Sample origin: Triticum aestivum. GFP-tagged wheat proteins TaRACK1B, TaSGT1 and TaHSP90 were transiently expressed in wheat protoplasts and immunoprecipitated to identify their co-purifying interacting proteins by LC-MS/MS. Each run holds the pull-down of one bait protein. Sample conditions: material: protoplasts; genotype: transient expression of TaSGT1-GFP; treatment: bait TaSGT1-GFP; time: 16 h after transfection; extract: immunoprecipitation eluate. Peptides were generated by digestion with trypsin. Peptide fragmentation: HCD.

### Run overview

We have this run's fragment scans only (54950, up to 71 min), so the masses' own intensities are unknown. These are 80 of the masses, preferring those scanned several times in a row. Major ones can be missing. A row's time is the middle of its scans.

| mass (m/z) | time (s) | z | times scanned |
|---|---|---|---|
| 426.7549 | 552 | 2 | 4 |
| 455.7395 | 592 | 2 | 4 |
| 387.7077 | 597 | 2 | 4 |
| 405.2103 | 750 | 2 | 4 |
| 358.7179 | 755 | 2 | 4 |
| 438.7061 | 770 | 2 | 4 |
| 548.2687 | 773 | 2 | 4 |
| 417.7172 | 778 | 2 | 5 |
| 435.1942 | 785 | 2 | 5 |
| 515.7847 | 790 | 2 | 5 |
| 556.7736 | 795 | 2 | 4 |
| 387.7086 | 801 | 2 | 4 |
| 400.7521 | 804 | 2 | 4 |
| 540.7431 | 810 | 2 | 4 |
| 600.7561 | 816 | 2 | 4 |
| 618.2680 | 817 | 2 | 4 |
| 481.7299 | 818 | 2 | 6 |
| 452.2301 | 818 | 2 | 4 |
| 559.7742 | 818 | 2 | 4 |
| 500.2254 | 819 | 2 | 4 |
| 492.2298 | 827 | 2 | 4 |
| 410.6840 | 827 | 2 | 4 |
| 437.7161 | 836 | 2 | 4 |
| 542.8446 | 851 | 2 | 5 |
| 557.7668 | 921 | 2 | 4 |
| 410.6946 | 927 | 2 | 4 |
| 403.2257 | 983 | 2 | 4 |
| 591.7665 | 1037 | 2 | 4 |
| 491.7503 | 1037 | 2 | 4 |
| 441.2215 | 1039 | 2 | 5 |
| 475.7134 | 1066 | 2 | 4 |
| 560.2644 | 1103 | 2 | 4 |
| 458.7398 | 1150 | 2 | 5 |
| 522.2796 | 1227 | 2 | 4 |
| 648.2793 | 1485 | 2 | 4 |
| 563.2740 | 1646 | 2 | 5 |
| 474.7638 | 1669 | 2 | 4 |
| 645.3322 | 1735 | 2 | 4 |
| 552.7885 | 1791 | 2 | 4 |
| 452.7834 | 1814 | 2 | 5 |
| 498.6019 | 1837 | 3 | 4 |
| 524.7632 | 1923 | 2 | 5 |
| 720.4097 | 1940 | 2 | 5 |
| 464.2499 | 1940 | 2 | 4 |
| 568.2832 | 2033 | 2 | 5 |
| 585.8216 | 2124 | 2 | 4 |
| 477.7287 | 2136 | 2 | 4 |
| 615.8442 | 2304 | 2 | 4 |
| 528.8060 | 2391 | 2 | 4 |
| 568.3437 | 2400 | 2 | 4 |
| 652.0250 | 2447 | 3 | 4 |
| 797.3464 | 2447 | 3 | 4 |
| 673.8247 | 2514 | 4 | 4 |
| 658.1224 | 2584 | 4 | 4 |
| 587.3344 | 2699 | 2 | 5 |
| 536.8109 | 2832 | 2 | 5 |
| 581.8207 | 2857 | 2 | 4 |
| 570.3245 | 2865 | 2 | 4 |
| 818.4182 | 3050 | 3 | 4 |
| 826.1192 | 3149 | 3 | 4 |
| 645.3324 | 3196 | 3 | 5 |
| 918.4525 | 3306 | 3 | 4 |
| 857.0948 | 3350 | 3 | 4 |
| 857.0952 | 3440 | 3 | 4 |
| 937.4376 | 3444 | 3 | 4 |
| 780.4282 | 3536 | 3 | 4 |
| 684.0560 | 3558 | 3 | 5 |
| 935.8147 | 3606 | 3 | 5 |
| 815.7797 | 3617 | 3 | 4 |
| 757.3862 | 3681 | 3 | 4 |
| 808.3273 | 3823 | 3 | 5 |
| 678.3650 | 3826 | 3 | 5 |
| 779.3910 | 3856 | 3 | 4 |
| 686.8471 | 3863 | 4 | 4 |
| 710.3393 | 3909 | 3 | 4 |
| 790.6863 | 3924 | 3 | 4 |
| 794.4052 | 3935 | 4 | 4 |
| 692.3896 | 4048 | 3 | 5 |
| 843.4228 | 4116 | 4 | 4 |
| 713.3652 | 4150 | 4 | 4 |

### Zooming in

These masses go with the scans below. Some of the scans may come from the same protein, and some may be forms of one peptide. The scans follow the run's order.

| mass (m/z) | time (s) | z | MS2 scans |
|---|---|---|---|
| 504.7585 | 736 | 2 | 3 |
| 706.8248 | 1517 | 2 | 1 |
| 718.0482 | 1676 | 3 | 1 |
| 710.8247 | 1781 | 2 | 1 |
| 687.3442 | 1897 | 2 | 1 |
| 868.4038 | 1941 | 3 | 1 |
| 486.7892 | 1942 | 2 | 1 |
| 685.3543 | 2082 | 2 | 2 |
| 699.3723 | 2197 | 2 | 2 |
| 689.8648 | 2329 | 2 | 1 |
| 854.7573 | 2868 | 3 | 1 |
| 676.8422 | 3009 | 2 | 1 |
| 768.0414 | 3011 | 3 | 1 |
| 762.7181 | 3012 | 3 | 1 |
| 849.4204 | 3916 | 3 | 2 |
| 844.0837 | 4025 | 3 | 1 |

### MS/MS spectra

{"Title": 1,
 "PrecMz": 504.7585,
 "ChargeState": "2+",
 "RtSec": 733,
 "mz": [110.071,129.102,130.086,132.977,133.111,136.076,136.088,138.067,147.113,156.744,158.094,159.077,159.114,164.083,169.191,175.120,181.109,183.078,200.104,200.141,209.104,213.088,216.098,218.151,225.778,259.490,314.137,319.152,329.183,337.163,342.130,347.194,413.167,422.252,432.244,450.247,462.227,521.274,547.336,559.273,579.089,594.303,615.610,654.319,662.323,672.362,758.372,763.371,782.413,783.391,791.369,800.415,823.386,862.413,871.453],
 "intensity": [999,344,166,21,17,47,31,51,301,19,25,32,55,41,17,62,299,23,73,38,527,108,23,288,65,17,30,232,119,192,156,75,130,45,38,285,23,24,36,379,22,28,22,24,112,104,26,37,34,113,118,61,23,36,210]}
Ions assigned: 147.113 (y1+), 218.151 (y2+), 347.194 (y3+), 559.273 (y5+), 672.362 (y6+), 800.415 (y7+), 871.453 (y8+), 209.104 (b2+), 337.163 (b3+), 450.247 (b4+), 662.323 (b6+), 791.369 (b7+), 862.413 (b8+), 129.102 (y1-H2O+), 130.086 (y1-NH3+), 200.141 (y2-H2O+), 329.183 (y3-H2O+), 782.413 (y7-H2O+), 783.391 (y7-NH3+), 319.152 (b3-H2O+), 181.109 (a2+), 422.252 (a4+), 763.371 (a7+), 200.104 (internal AQ), 213.088 (internal PD), 342.130 (internal PDE), 413.167 (internal PDEA), 110.071 (H immonium)
Matches:
1. HAQLPDEAK (high)
Protein: Clp R domain-containing protein (A0A3B6PLX2)

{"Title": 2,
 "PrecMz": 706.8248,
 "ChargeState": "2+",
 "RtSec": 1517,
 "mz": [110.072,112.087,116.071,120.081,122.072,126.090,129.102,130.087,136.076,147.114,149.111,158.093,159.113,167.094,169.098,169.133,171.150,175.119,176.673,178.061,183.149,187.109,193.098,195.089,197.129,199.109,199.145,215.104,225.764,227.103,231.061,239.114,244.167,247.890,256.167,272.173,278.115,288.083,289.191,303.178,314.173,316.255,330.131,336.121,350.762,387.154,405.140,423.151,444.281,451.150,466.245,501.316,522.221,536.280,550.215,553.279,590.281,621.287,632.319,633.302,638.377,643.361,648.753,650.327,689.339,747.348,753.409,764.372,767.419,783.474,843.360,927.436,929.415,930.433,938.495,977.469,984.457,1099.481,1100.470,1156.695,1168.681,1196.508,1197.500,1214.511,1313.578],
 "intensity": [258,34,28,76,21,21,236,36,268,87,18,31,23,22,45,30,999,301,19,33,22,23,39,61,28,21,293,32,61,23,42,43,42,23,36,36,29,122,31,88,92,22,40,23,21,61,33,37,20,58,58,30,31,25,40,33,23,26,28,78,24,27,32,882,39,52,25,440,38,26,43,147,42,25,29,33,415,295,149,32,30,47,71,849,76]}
Ions assigned: 175.119 (y1+), 303.178 (y3+), 466.245 (y4+), 553.279 (y5+), 650.327 (y6+), 764.372 (y7+), 927.436 (y8+), 984.457 (y9+), 1099.481 (y10+), 1214.511 (y11+), 1313.578 (y12+), 199.145 (b2+), 314.173 (b3+), 158.093 (y1-NH3+), 632.319 (y6-H2O+), 633.302 (y6-NH3+), 747.348 (y7-NH3+), 1196.508 (y11-H2O+), 843.360 (b8-NH3+), 171.150 (a2+), 187.109 (internal VD-CO), 215.104 (internal VD), 231.061 (internal DD), 278.115 (internal YN), 288.083 (internal DDG), 330.131 (internal VDD), 336.121 (internal DGY), 387.154 (internal VDDG), 451.150 (internal DDGY), 112.087 (R-NH3 immonium), 136.076 (Y immonium)
Matches:
1. VVDDGYNPSYGAR (high)
Protein: Clp R domain-containing protein (A0A3B6PLX2)

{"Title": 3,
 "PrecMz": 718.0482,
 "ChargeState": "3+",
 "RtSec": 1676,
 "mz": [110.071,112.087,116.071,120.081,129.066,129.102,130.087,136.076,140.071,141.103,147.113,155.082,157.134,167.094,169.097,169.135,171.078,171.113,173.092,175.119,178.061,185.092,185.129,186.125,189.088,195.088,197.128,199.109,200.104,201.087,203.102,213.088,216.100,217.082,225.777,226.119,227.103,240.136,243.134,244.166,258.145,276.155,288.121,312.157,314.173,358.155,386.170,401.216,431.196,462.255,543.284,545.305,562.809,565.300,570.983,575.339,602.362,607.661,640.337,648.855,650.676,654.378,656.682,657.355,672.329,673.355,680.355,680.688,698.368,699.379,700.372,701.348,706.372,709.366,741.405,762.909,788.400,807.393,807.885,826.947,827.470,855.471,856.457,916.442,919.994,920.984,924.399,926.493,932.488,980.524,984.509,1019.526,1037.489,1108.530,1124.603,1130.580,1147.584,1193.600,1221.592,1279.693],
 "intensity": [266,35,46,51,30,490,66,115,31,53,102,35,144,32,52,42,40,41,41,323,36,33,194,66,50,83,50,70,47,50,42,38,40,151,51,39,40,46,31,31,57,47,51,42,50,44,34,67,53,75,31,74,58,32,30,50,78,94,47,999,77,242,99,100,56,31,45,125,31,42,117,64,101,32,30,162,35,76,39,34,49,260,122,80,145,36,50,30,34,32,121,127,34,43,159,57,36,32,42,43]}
Ions assigned: 175.119 (y1+), 545.305 (y4+), 788.400 (y6+), 648.855 (y11++), 706.372 (y12++), 762.909 (y13++), 826.947 (y14++), 855.471 (y15++), 919.994 (y16++), 984.509 (y17++), 656.682 (y17+++), 680.355 (y18+++), 185.129 (b2+), 314.173 (b3+), 741.405 (b7+), 856.457 (b8+), 926.493 (y7-H2O+), 1279.693 (y11-NH3+), 640.337 (y11-NH3++), 980.524 (b18-H2O++), 157.134 (a2+), 312.157 (internal DPV), 112.087 (R-NH3 immonium)
Matches:
1. LAEEGKLDPVVGRQDQIER (high)
Protein: Clp R domain-containing protein (A0A3B6PLX2)
Probably co-isolated: TDAQSEEVISVEK/2 at m/z 717.85, with 147.113 (y1+), 217.082 (b2+), 276.155 (y2+), 288.121 (b3+), 462.255 (y4+), 575.339 (y5+), 1019.526 (y9+), 1147.584 (y10+)

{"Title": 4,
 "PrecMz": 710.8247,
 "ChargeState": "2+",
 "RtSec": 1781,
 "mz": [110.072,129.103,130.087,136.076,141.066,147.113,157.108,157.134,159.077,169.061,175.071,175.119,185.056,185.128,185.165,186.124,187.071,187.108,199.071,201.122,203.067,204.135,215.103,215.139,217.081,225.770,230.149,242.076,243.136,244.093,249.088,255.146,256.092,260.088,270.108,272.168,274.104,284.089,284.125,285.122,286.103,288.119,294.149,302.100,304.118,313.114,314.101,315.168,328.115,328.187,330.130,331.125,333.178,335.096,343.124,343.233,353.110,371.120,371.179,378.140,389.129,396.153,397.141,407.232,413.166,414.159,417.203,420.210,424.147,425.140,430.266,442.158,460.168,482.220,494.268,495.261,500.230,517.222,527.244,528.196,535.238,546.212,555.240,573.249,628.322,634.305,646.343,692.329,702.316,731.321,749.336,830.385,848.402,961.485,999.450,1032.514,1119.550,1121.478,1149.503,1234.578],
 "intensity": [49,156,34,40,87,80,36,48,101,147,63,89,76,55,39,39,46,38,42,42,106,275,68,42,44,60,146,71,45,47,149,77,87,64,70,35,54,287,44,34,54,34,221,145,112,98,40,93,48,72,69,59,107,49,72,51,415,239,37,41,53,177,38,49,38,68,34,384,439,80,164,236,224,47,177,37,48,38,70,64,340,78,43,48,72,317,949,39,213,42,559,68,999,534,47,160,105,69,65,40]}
Ions assigned: 147.113 (y1+), 204.135 (y2+), 333.178 (y3+), 420.210 (y4+), 535.238 (y5+), 634.305 (y6+), 749.336 (y7+), 848.402 (y8+), 961.485 (y9+), 1032.514 (y10+), 1119.550 (y11+), 1234.578 (y12+), 187.071 (b2+), 302.100 (b3+), 389.129 (b4+), 460.168 (b5+), 573.249 (b6+), 129.103 (y1-H2O+), 130.087 (y1-NH3+), 186.124 (y2-H2O+), 187.108 (y2-NH3+), 315.168 (y3-H2O+), 517.222 (y5-H2O+), 731.321 (y7-H2O+), 830.385 (y8-H2O+), 169.061 (b2-H2O+), 284.089 (b3-H2O+), 371.120 (b4-H2O+), 442.158 (b5-H2O+), 555.240 (b6-H2O+), 159.077 (a2+), 274.104 (a3+), 702.316 (precursor-NH3++), 157.134 (internal AI-CO), 175.071 (internal DS-CO), 185.056 (internal DS-H2O), 185.128 (internal AI), 199.071 (internal SE-H2O), 203.067 (internal DS), 215.103 (internal VD), 217.081 (internal SE), 242.076 (internal GDS-H2O), 260.088 (internal GDS), 328.187 (internal IVD), 330.130 (internal DVD), 331.125 (internal GDSA)
Matches:
1. EGDSAIVDVDSEGK (high)
Protein: Clp R domain-containing protein (A0A3B6PLX2)

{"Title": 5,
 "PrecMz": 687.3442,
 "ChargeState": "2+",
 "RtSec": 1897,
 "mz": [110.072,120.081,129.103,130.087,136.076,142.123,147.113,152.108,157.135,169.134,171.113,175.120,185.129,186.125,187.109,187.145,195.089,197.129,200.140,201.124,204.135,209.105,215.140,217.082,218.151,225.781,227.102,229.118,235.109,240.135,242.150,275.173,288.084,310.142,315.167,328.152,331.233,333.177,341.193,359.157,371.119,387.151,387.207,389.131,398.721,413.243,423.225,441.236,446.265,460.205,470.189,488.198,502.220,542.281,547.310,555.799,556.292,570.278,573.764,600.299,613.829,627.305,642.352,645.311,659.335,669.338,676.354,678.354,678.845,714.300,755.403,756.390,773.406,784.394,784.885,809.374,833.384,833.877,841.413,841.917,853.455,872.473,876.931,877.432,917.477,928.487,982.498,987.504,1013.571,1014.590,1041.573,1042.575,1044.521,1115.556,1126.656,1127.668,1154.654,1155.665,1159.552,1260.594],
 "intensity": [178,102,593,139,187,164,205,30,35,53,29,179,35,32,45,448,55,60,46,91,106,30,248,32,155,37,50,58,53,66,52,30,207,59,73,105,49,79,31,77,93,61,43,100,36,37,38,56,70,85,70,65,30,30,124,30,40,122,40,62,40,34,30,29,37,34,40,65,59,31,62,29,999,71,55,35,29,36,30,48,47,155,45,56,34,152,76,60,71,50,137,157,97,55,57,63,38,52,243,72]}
Ions assigned: 147.113 (y1+), 204.135 (y2+), 333.177 (y3+), 446.265 (y4+), 547.310 (y5+), 676.354 (y6+), 773.406 (y7+), 387.207 (y7++), 872.473 (y8+), 987.504 (y9+), 1044.521 (y10+), 1159.552 (y11+), 1260.594 (y12+), 215.140 (b2+), 502.220 (b5+), 129.103 (y1-H2O+), 130.087 (y1-NH3+), 186.125 (y2-H2O+), 187.109 (y2-NH3+), 315.167 (y3-H2O+), 755.403 (y7-H2O+), 197.129 (b2-H2O+), 809.374 (b8-H2O+), 187.145 (a2+), 288.084 (internal N(+0.98)GD), 310.142 (internal PET-H2O), 328.152 (internal PET), 387.151 (internal N(+0.98)GDV), 389.131 (internal TN(+0.98)GD), 441.236 (internal PETI), 570.278 (internal PETIE), 627.305 (internal PETIEG)
Matches:
1. ITN(+0.98)GDVPETIEGK (high)
Protein: Clp R domain-containing protein (A0A3B6PLX2)

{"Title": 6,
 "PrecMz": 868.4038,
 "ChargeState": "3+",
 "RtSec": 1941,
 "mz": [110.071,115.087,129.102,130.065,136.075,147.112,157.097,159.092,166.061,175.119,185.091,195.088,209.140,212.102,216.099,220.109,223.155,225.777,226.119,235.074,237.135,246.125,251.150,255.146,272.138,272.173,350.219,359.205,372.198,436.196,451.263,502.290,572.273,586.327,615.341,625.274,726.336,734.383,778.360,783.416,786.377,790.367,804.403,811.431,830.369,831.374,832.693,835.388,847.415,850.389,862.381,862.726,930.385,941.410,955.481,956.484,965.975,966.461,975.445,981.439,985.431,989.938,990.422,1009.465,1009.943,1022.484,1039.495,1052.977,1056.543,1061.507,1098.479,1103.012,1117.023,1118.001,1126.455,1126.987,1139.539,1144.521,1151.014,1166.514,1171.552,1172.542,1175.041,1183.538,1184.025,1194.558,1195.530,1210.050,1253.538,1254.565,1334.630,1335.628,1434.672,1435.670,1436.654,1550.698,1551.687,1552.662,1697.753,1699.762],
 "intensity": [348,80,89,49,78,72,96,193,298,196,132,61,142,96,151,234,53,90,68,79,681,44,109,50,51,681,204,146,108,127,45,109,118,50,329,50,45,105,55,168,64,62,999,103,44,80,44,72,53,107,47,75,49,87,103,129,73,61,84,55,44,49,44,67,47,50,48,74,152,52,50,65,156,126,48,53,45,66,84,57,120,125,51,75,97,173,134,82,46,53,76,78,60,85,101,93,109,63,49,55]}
Ions assigned: 175.119 (y1+), 272.173 (y2+), 359.205 (y3+), 586.327 (y5+), 811.431 (y7+), 955.481 (y9+), 1056.543 (y10+), 1171.552 (y11+), 1334.630 (y12+), 1435.670 (y13+), 1550.698 (y14+), 1697.753 (y15+), 989.938 (y18++), 237.135 (b2+), 350.219 (b3+), 451.263 (b4+), 1166.514 (b11+), 255.146 (y2-NH3+), 1039.495 (y10-NH3+), 981.439 (y18-NH3++), 1118.001 (y21-NH3++), 625.274 (b12-H2O++), 209.140 (a2+), 110.071 (H immonium), 136.075 (Y immonium), 956.484 (y9+ iso1), 1335.628 (y12+ iso1)
Matches:
1. VHLTGDSGHFDTYDTSGPQNISPR with an M+2 precursor (high)
Protein: ThiC-associated domain-containing protein (CFC21_053665, A0A9R1GCC2)

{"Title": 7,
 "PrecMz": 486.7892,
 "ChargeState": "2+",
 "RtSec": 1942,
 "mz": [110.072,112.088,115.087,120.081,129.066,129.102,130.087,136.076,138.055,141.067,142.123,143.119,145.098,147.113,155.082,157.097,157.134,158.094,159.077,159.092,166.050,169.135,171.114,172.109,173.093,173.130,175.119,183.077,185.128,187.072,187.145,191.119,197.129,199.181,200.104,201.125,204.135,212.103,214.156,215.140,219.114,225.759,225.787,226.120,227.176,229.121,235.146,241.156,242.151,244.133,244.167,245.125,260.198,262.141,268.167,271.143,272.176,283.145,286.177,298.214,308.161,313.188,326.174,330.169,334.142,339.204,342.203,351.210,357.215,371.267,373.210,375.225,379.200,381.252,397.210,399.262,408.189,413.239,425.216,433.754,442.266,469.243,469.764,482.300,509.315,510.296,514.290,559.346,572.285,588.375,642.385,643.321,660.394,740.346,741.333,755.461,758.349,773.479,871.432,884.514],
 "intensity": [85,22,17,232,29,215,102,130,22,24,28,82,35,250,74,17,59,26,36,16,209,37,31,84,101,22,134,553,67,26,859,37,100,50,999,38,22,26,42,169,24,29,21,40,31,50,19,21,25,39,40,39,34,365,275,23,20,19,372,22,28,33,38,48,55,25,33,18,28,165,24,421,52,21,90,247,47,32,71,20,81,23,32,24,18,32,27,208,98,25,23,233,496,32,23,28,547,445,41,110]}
Ions assigned: 147.113 (y1+), 262.141 (y2+), 375.225 (y3+), 559.346 (y5+), 660.394 (y6+), 773.479 (y7+), 200.104 (b2+), 313.188 (b3+), 129.102 (y1-H2O+), 130.087 (y1-NH3+), 244.133 (y2-H2O+), 357.215 (y3-H2O+), 642.385 (y6-H2O+), 755.461 (y7-H2O+), 884.514 (y8-NH3+), 442.266 (y8-H2O++), 183.077 (b2-NH3+), 397.210 (b4-NH3+), 172.109 (a2+), 145.098 (internal TA-CO), 155.082 (internal TA-H2O), 157.134 (internal AL-CO), 173.093 (internal TA), 185.128 (internal AL), 199.181 (internal LI-CO), 201.125 (internal ID-CO), 214.156 (internal QI-CO), 227.176 (internal LI), 229.121 (internal ID), 242.151 (internal QI), 268.167 (internal ITA-H2O), 286.177 (internal ITA), 298.214 (internal ALI), 342.203 (internal LID), 399.262 (internal ITAL), 413.239 (internal ALID)
Matches:
1. AQITALIDK (low)
2. AQITAIIDK (low)
The sequence fits with Ile and with Leu.
Protein: Clp R domain-containing protein (A0A3B6PLX2)
Probably co-isolated: TLDAFYSR/2 at m/z 486.74, with 175.119 (y1+), 215.140 (b2+), 330.169 (b3+), 425.216 (y3+), 572.285 (y4+), 643.321 (y5+), 758.349 (y6+), 871.432 (y7+)

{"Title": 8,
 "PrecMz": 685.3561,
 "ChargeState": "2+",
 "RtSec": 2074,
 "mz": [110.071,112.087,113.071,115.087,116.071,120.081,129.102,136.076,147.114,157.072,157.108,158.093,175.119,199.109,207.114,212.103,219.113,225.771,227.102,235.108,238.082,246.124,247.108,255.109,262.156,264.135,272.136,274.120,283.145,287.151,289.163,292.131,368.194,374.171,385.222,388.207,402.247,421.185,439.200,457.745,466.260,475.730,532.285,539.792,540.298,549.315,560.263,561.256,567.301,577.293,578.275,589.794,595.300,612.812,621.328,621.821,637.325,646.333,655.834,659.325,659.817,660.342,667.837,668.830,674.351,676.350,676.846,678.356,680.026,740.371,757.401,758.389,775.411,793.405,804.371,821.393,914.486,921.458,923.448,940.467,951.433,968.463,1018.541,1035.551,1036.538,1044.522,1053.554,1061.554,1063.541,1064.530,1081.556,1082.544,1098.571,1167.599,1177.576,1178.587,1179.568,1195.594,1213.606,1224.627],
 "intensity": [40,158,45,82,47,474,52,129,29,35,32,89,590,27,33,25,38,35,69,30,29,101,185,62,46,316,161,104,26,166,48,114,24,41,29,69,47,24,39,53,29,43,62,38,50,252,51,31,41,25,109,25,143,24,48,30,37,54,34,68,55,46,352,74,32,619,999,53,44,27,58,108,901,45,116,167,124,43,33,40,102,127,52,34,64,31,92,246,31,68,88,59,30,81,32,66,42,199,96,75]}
Ions assigned: 175.119 (y1+), 289.163 (y2+), 402.247 (y3+), 549.315 (y4+), 678.356 (y5+), 775.411 (y6+), 388.207 (y6++), 466.260 (y7++), 539.792 (y8++), 621.328 (y9++), 292.131 (b2+), 439.200 (b3+), 595.300 (b4+), 821.393 (b6+), 968.463 (b7+), 1081.556 (b8+), 1195.594 (b9+), 157.108 (y1-H2O+), 158.093 (y1-NH3+), 272.136 (y2-NH3+), 385.222 (y3-NH3+), 532.285 (y4-NH3+), 660.342 (y5-H2O+), 757.401 (y6-H2O+), 758.389 (y6-NH3+), 914.486 (y7-NH3+), 457.745 (y7-NH3++), 1061.554 (y8-NH3+), 1224.627 (y9-NH3+), 612.812 (y9-NH3++), 274.120 (b2-H2O+), 421.185 (b3-H2O+), 577.293 (b4-H2O+), 578.275 (b4-NH3+), 674.351 (b5-H2O+), 804.371 (b6-NH3+), 951.433 (b7-NH3+), 475.730 (b7-H2O++), 1063.541 (b8-H2O+), 1064.530 (b8-NH3+), 1177.576 (b9-H2O+), 589.794 (b9-NH3++), 264.135 (a2+), 567.301 (a4+), 793.405 (a6+), 940.467 (a7+), 1053.554 (a8+), 1167.599 (a9+), 676.350 (precursor-H2O++), 676.846 (precursor-NH3++), 199.109 (internal PE-CO), 227.102 (internal PE), 374.171 (internal PEF), 112.087 (R-NH3 immonium), 120.081 (F immonium), 136.076 (Y immonium), 540.298 (y8++ iso1)
Matches:
1. QYFRPEFLNR (high)
Protein: Clp R domain-containing protein (A0A3B6PLX2)

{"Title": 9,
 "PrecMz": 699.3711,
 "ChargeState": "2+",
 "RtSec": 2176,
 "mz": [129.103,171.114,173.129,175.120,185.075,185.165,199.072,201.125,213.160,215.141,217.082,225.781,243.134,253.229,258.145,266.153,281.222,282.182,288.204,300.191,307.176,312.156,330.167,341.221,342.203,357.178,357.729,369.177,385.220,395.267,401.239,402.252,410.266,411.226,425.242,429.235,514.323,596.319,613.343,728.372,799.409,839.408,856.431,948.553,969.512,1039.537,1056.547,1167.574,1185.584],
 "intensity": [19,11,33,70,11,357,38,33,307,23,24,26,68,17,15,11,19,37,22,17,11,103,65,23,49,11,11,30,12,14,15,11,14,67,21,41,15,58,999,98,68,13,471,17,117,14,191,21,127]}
Ions assigned: 175.120 (y1+), 288.204 (y2+), 613.343 (y5+), 728.372 (y6+), 799.409 (y7+), 856.431 (y8+), 969.512 (y9+), 1056.547 (y10+), 1185.584 (y11+), 213.160 (b2+), 342.203 (b3+), 429.235 (b4+), 385.220 (y3-NH3+), 596.319 (y5-NH3+), 839.408 (y8-NH3+), 1167.574 (y11-H2O+), 411.226 (b4-H2O+), 185.165 (a2+), 401.239 (a4+), 171.114 (internal LG), 173.129 (internal SL-CO), 199.072 (internal ES-H2O), 201.125 (internal SL), 215.141 (internal LE-CO), 217.082 (internal ES), 243.134 (internal LE), 258.145 (internal SLG), 312.156 (internal LES-H2O), 330.167 (internal LES), 357.178 (internal LGAD)
Matches:
1. VLESLGADPNNIR (high)
Protein: Clp R domain-containing protein (A0A3B6PLX2)

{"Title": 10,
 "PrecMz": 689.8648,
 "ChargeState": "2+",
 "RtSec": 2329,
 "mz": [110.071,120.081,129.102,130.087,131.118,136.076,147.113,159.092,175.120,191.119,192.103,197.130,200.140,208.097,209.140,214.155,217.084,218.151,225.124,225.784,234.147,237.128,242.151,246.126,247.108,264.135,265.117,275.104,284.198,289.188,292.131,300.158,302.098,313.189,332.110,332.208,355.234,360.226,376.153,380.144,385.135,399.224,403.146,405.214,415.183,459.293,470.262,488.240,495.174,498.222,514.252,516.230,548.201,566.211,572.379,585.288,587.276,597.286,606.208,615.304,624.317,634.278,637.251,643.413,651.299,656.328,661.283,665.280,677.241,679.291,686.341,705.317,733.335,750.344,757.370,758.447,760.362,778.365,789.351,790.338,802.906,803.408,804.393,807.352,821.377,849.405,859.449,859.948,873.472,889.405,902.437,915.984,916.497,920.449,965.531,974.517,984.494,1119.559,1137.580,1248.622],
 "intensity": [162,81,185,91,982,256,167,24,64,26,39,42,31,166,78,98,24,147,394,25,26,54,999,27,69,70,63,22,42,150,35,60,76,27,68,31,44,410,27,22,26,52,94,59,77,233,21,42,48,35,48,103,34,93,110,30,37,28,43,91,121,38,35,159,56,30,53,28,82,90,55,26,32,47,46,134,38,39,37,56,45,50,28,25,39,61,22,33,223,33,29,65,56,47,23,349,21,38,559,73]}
Ions assigned: 147.113 (y1+), 218.151 (y2+), 289.188 (y3+), 360.226 (y4+), 459.293 (y5+), 572.379 (y6+), 643.413 (y7+), 758.447 (y8+), 873.472 (y9+), 974.517 (y10+), 1137.580 (y11+), 242.151 (b2+), 405.214 (b3+), 807.352 (b7+), 129.102 (y1-H2O+), 130.087 (y1-NH3+), 200.140 (y2-H2O+), 1248.622 (y12-NH3+), 624.317 (y12-H2O++), 225.124 (b2-NH3+), 789.351 (b7-H2O+), 902.437 (b8-H2O+), 214.155 (a2+), 217.084 (internal TD), 247.108 (internal YT-H2O), 264.135 (internal QY-CO), 265.117 (internal YT), 284.198 (internal ALV), 292.131 (internal QY), 300.158 (internal DAL), 302.098 (internal DDA), 313.189 (internal VAAA), 332.110 (internal TDD), 355.234 (internal ALVA), 380.144 (internal YTD), 399.224 (internal DALV), 403.146 (internal TDDA), 415.183 (internal DDAL), 495.174 (internal YTDD), 136.076 (Y immonium)
Matches:
1. LQYTDDALVAAAK (high)
Protein: Clp R domain-containing protein (A0A3B6PLX2)

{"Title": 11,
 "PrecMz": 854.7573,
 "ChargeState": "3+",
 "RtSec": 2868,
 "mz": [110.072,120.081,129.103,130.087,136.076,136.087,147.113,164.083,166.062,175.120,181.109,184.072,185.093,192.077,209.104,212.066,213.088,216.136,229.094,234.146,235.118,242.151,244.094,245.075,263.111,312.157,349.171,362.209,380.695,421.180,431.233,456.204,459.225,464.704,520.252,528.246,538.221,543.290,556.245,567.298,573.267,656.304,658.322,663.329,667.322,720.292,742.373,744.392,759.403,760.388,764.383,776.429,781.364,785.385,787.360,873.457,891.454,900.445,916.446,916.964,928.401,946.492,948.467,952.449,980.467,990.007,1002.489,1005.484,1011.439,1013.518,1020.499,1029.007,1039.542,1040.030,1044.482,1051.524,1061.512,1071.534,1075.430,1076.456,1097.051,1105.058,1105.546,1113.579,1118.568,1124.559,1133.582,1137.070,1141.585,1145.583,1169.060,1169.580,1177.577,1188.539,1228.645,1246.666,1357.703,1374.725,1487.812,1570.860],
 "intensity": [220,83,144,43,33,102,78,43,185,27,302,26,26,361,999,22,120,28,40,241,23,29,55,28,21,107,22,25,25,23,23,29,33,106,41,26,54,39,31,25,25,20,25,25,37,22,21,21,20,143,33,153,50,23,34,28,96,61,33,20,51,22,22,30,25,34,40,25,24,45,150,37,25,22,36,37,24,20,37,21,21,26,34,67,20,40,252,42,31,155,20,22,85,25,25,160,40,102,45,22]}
Ions assigned: 147.113 (y1+), 234.146 (y2+), 349.171 (y3+), 776.429 (y7+), 891.454 (y8+), 1020.499 (y9+), 1133.582 (y10+), 567.298 (y10++), 1246.666 (y11+), 1374.725 (y12+), 1487.812 (y13+), 948.467 (y16++), 1071.534 (y18++), 1177.577 (y20++), 785.385 (y20+++), 209.104 (b2+), 421.180 (b4+), 520.252 (b5+), 667.322 (b6+), 781.364 (b7+), 928.401 (b8+), 464.704 (b8++), 1075.430 (b9+), 538.221 (b9++), 129.103 (y1-H2O+), 130.087 (y1-NH3+), 216.136 (y2-H2O+), 759.403 (y7-NH3+), 1002.489 (y9-H2O+), 1357.703 (y12-NH3+), 1039.542 (y18-CH4SO++), 1145.583 (y20-CH4SO++), 1169.060 (y20-NH3++), 1011.439 (b9-CH4SO+), 181.109 (a2+), 185.093 (internal PD-CO), 213.088 (internal PD), 235.118 (internal HP), 242.151 (internal LQ), 312.157 (internal PDV), 459.225 (internal PDVF), 573.267 (internal PDVFN), 110.072 (H immonium), 120.081 (F immonium)
Matches:
1. AHPDVFNM(+15.99)M(+15.99)LQILEDGRLTDSK (fairly high)
Protein: Clp R domain-containing protein (A0A3B6PLX2)

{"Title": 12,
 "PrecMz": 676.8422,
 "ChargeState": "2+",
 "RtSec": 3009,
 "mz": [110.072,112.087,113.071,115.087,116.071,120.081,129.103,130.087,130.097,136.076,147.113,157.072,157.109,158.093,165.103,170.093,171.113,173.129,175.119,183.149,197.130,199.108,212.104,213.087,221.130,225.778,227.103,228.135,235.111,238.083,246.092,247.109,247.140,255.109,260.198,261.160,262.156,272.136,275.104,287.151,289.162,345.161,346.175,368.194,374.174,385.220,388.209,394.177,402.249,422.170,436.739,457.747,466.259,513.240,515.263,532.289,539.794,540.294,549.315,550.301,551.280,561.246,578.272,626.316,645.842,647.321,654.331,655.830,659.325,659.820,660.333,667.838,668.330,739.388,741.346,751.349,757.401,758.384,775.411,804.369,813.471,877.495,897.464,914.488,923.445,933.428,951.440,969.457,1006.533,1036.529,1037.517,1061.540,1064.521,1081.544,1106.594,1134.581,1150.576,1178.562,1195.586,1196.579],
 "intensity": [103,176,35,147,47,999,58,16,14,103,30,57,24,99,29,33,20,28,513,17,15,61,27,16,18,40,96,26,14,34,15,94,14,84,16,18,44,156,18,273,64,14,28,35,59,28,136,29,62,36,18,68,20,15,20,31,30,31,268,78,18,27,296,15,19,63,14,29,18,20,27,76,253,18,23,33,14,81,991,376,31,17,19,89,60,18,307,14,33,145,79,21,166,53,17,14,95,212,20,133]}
Compared with scan 8, the neutral mass is about 17.03 Da lighter. The peaks in common include that scan's y1+, y2+, y3+, y4+, y6+, y6++, y7++ and y8++. Shifted by that mass: scan 8's b2+ to 275.104, b3+ to 422.170, b4+ to 578.272, b6+ to 804.369, b7+ to 951.440.
Ions assigned: 175.119 (y1+), 289.162 (y2+), 402.249 (y3+), 549.315 (y4+), 775.411 (y6+), 388.209 (y6++), 466.259 (y7++), 539.794 (y8++), 275.104 (b2+), 422.170 (b3+), 578.272 (b4+), 804.369 (b6+), 951.440 (b7+), 1064.521 (b8+), 1178.562 (b9+), 157.109 (y1-H2O+), 158.093 (y1-NH3+), 272.136 (y2-NH3+), 385.220 (y3-NH3+), 532.289 (y4-NH3+), 757.401 (y6-H2O+), 758.384 (y6-NH3+), 914.488 (y7-NH3+), 457.747 (y7-NH3++), 561.246 (b4-NH3+), 933.428 (b7-H2O+), 247.109 (a2+), 394.177 (a3+), 923.445 (a7+), 1036.529 (a8+), 1150.576 (a9+), 667.838 (precursor-H2O++), 668.330 (precursor-NH3++), 199.108 (internal PE-CO), 227.103 (internal PE), 228.135 (internal LN), 261.160 (internal FL), 374.174 (internal PEF), 112.087 (R-NH3 immonium), 120.081 (F immonium), 136.076 (Y immonium), 540.294 (y8++ iso1)
Matches:
1. (-17.03)-QYFRPEFLNR (high)
Protein: Clp R domain-containing protein (A0A3B6PLX2)

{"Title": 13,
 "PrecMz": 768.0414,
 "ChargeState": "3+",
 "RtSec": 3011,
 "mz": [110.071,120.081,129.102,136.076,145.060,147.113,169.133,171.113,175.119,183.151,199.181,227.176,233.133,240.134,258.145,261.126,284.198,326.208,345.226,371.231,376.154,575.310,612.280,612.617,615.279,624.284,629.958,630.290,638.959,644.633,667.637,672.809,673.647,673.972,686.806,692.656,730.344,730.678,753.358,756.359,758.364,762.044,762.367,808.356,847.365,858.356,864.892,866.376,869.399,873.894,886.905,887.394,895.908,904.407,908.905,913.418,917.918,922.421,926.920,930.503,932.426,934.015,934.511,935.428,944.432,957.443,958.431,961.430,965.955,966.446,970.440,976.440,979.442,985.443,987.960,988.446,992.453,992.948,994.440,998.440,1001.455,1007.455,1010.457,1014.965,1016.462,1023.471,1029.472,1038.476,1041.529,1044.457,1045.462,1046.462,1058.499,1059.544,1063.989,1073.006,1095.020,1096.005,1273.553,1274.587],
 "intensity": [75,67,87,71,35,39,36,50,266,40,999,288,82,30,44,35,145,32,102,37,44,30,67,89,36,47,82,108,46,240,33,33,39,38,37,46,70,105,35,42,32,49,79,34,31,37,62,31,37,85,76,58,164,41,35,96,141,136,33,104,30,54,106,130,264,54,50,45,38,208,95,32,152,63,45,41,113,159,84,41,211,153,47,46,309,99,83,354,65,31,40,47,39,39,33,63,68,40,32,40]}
Ions assigned: 175.119 (y1+), 345.226 (y3+), 575.310 (y5+), 930.503 (y9+), 869.399 (y16++), 917.918 (y17++), 966.446 (y18++), 673.647 (y19+++), 1038.476 (y20++), 692.656 (y20+++), 1095.020 (y21++), 730.344 (y21+++), 227.176 (b2+), 284.198 (b3+), 371.231 (b4+), 957.443 (y18-H2O++), 1001.455 (y19-NH3++), 1029.472 (y20-H2O++), 199.181 (a2+), 762.044 (precursor-H2O+++), 762.367 (precursor-NH3+++), 240.134 (internal IGS-H2O), 258.145 (internal IGS), 136.076 (Y immonium), 730.678 (y21+++ iso1)
Matches:
1. LIGSPPGYVGYTEGGQLTEAVR plus a potassium ion in place of a proton (+37.956 Da), site not determined (low)
Protein: Clp R domain-containing protein (A0A3B6PLX2), if the peptide is right

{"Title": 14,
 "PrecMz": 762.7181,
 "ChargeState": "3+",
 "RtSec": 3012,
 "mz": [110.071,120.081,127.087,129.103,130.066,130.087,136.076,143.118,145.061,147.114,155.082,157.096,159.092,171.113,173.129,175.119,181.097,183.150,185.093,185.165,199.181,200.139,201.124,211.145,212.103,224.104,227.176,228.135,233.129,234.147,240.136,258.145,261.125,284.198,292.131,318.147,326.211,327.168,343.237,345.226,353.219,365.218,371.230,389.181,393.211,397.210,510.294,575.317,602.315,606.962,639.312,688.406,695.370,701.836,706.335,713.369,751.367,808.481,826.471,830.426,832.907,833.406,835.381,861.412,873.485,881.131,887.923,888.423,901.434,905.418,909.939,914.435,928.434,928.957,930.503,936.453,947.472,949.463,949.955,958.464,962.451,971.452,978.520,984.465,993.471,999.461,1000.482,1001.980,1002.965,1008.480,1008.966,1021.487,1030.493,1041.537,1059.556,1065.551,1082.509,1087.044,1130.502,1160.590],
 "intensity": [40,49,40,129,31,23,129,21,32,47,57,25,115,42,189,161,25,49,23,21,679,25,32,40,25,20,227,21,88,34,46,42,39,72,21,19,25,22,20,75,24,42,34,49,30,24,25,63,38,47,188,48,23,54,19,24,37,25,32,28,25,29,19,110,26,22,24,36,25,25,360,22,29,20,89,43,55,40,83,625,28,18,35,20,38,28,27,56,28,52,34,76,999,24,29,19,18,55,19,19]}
Ions assigned: -
Matches: unassigned

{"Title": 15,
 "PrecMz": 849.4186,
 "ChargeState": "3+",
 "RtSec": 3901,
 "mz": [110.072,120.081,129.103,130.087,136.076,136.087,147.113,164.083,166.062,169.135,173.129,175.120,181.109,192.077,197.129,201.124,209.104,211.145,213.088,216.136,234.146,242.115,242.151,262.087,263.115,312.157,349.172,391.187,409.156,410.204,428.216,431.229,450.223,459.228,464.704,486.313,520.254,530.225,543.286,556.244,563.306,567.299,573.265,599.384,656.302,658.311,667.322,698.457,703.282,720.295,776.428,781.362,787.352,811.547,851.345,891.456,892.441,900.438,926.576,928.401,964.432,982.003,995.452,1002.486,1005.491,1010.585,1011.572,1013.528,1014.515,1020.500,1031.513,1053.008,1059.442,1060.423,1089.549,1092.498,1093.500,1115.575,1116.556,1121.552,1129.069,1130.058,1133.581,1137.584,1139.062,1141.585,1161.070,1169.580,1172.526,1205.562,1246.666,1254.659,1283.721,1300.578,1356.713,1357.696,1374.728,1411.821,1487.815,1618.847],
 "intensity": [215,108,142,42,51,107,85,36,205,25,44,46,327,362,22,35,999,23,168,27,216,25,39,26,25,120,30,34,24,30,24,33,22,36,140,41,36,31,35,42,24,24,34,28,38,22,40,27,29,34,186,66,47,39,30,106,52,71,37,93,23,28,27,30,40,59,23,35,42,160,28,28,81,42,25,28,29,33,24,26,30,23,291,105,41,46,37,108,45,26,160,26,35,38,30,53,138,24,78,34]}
Compared with scan 11, this peptide measures about 16.02 Da lighter. The peaks in common include that scan's y7+, y8+, y9+, y10+, y10++, y11+, y12+ and y13+. Shifted by that mass, divided by the ion's charge: that scan's b9++ to 530.225, y20++ to 1169.580.
Ions assigned: 147.113 (y1+), 234.146 (y2+), 349.172 (y3+), 450.223 (y4+), 563.306 (y5+), 776.428 (y7+), 891.456 (y8+), 1020.500 (y9+), 1133.581 (y10+), 567.299 (y10++), 1246.666 (y11+), 1374.728 (y12+), 1487.815 (y13+), 1618.847 (y14+), 1169.580 (y20++), 209.104 (b2+), 520.254 (b5+), 667.322 (b6+), 781.362 (b7+), 391.187 (b7++), 928.401 (b8+), 464.704 (b8++), 1059.442 (b9+), 530.225 (b9++), 1172.526 (b10+), 1300.578 (b11+), 129.103 (y1-H2O+), 130.087 (y1-NH3+), 216.136 (y2-H2O+), 1002.486 (y9-H2O+), 1115.575 (y10-H2O+), 1116.556 (y10-NH3+), 1356.713 (y12-H2O+), 1357.696 (y12-NH3+), 1005.491 (y17-NH3++), 1137.584 (y20-CH4SO++), 1161.070 (y20-NH3++), 181.109 (a2+), 213.088 (internal PD), 242.151 (internal LQ), 262.087 (internal NM(+15.99)), 312.157 (internal PDV), 409.156 (internal FNM(+15.99)), 459.228 (internal PDVF), 573.265 (internal PDVFN), 110.072 (H immonium), 120.081 (F immonium)
Matches:
1. AHPDVFNM(+15.99)MLQILEDGRLTDSK (high)
Protein: Clp R domain-containing protein (A0A3B6PLX2)

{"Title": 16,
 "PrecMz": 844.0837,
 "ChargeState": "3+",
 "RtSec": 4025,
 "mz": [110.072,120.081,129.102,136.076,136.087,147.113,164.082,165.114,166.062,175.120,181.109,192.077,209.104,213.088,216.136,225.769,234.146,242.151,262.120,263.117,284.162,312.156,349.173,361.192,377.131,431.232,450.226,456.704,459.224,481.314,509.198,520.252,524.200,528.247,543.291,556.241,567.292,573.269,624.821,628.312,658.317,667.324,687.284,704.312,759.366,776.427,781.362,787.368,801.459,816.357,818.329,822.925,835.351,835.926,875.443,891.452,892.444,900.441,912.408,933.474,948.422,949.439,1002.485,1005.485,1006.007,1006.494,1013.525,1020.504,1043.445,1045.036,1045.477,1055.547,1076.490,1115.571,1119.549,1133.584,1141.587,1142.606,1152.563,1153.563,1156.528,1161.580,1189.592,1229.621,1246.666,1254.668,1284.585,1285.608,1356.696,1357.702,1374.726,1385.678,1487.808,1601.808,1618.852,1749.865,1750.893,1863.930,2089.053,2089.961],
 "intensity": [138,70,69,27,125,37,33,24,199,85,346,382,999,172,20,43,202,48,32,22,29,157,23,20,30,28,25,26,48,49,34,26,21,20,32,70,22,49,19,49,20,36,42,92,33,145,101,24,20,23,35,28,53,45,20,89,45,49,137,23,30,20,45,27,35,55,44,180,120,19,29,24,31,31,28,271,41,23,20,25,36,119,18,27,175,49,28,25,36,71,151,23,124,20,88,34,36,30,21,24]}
Compared with scan 15, the neutral mass is about 16.00 Da lighter. The peaks in common include scan 15's y8+, y9+, y10+, y10++, y11+, y12+, y13+ and y14+. Shifted by that mass, divided by the ion's charge: scan 15's b8+ to 912.408, b8++ to 456.704, b9+ to 1043.445, b10+ to 1156.528, b11+ to 1284.585.
Ions assigned: 147.113 (y1+), 234.146 (y2+), 349.173 (y3+), 450.226 (y4+), 776.427 (y7+), 891.452 (y8+), 1020.504 (y9+), 1133.584 (y10+), 567.292 (y10++), 1246.666 (y11+), 1374.726 (y12+), 1487.808 (y13+), 1618.852 (y14+), 875.443 (y15++), 1863.930 (y16+), 1006.007 (y17++), 1055.547 (y18++), 1161.580 (y20++), 209.104 (b2+), 520.252 (b5+), 667.324 (b6+), 781.362 (b7+), 912.408 (b8+), 456.704 (b8++), 1043.445 (b9+), 1156.528 (b10+), 1284.585 (b11+), 129.102 (y1-H2O+), 216.136 (y2-H2O+), 1002.485 (y9-H2O+), 1115.571 (y10-H2O+), 1357.702 (y12-NH3+), 1601.808 (y14-NH3+), 1152.563 (y20-H2O++), 181.109 (a2+), 213.088 (internal PD), 242.151 (internal LQ), 262.120 (internal FN), 312.156 (internal PDV), 377.131 (internal NMM), 459.224 (internal PDVF), 524.200 (internal FNMM), 573.269 (internal PDVFN), 704.312 (internal PDVFNM), 110.072 (H immonium), 120.081 (F immonium)
Matches:
1. AHPDVFNMMLQILEDGRLTDSK (high)
Protein: Clp R domain-containing protein (A0A3B6PLX2)

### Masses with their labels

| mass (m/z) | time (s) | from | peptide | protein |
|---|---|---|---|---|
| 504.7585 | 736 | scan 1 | HAQLPDEAK | Clp R domain-containing protein (A0A3B6PLX2) |
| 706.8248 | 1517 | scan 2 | VVDDGYNPSYGAR | Clp R domain-containing protein (A0A3B6PLX2) |
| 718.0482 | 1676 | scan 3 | LAEEGKLDPVVGRQDQIER | Clp R domain-containing protein (A0A3B6PLX2) |
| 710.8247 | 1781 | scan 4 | EGDSAIVDVDSEGK | Clp R domain-containing protein (A0A3B6PLX2) |
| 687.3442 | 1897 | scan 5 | ITN(+0.98)GDVPETIEGK | Clp R domain-containing protein (A0A3B6PLX2) |
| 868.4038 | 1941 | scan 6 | VHLTGDSGHFDTYDTSGPQNISPR with an M+2 precursor | ThiC-associated domain-containing protein (A0A9R1GCC2) |
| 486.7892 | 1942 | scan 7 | AQITALIDK (I or L uncertain) | Clp R domain-containing protein (A0A3B6PLX2) |
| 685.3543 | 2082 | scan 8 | QYFRPEFLNR | Clp R domain-containing protein (A0A3B6PLX2) |
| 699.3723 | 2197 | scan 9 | VLESLGADPNNIR | Clp R domain-containing protein (A0A3B6PLX2) |
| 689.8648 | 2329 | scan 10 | LQYTDDALVAAAK | Clp R domain-containing protein (A0A3B6PLX2) |
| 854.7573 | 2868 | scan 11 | AHPDVFNM(+15.99)M(+15.99)LQILEDGRLTDSK | Clp R domain-containing protein (A0A3B6PLX2) |
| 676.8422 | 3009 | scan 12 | (-17.03)-QYFRPEFLNR | Clp R domain-containing protein (A0A3B6PLX2) |
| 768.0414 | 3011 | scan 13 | LIGSPPGYVGYTEGGQLTEAVR, carrying a potassium ion in place of a proton (+37.956 Da) at an undetermined site (only a guess) | Clp R domain-containing protein (A0A3B6PLX2), if the peptide is right |
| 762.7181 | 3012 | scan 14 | no label | - |
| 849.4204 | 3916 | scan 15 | AHPDVFNM(+15.99)MLQILEDGRLTDSK | Clp R domain-containing protein (A0A3B6PLX2) |
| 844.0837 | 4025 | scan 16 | AHPDVFNMMLQILEDGRLTDSK | Clp R domain-containing protein (A0A3B6PLX2) |

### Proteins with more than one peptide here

- Scans 1, 2, 3, 4, 5, 7, 8, 9, 10, 11, 12, 15 and 16: 10 peptides of Clp R domain-containing protein (A0A3B6PLX2). These scans cover residues 207-219, 259-277, 311-323, 450-462, 492-500, 537-545, 714-735, 790-799, 846-858 and 883-896 of its 916 residues. Scan 13 may belong here too.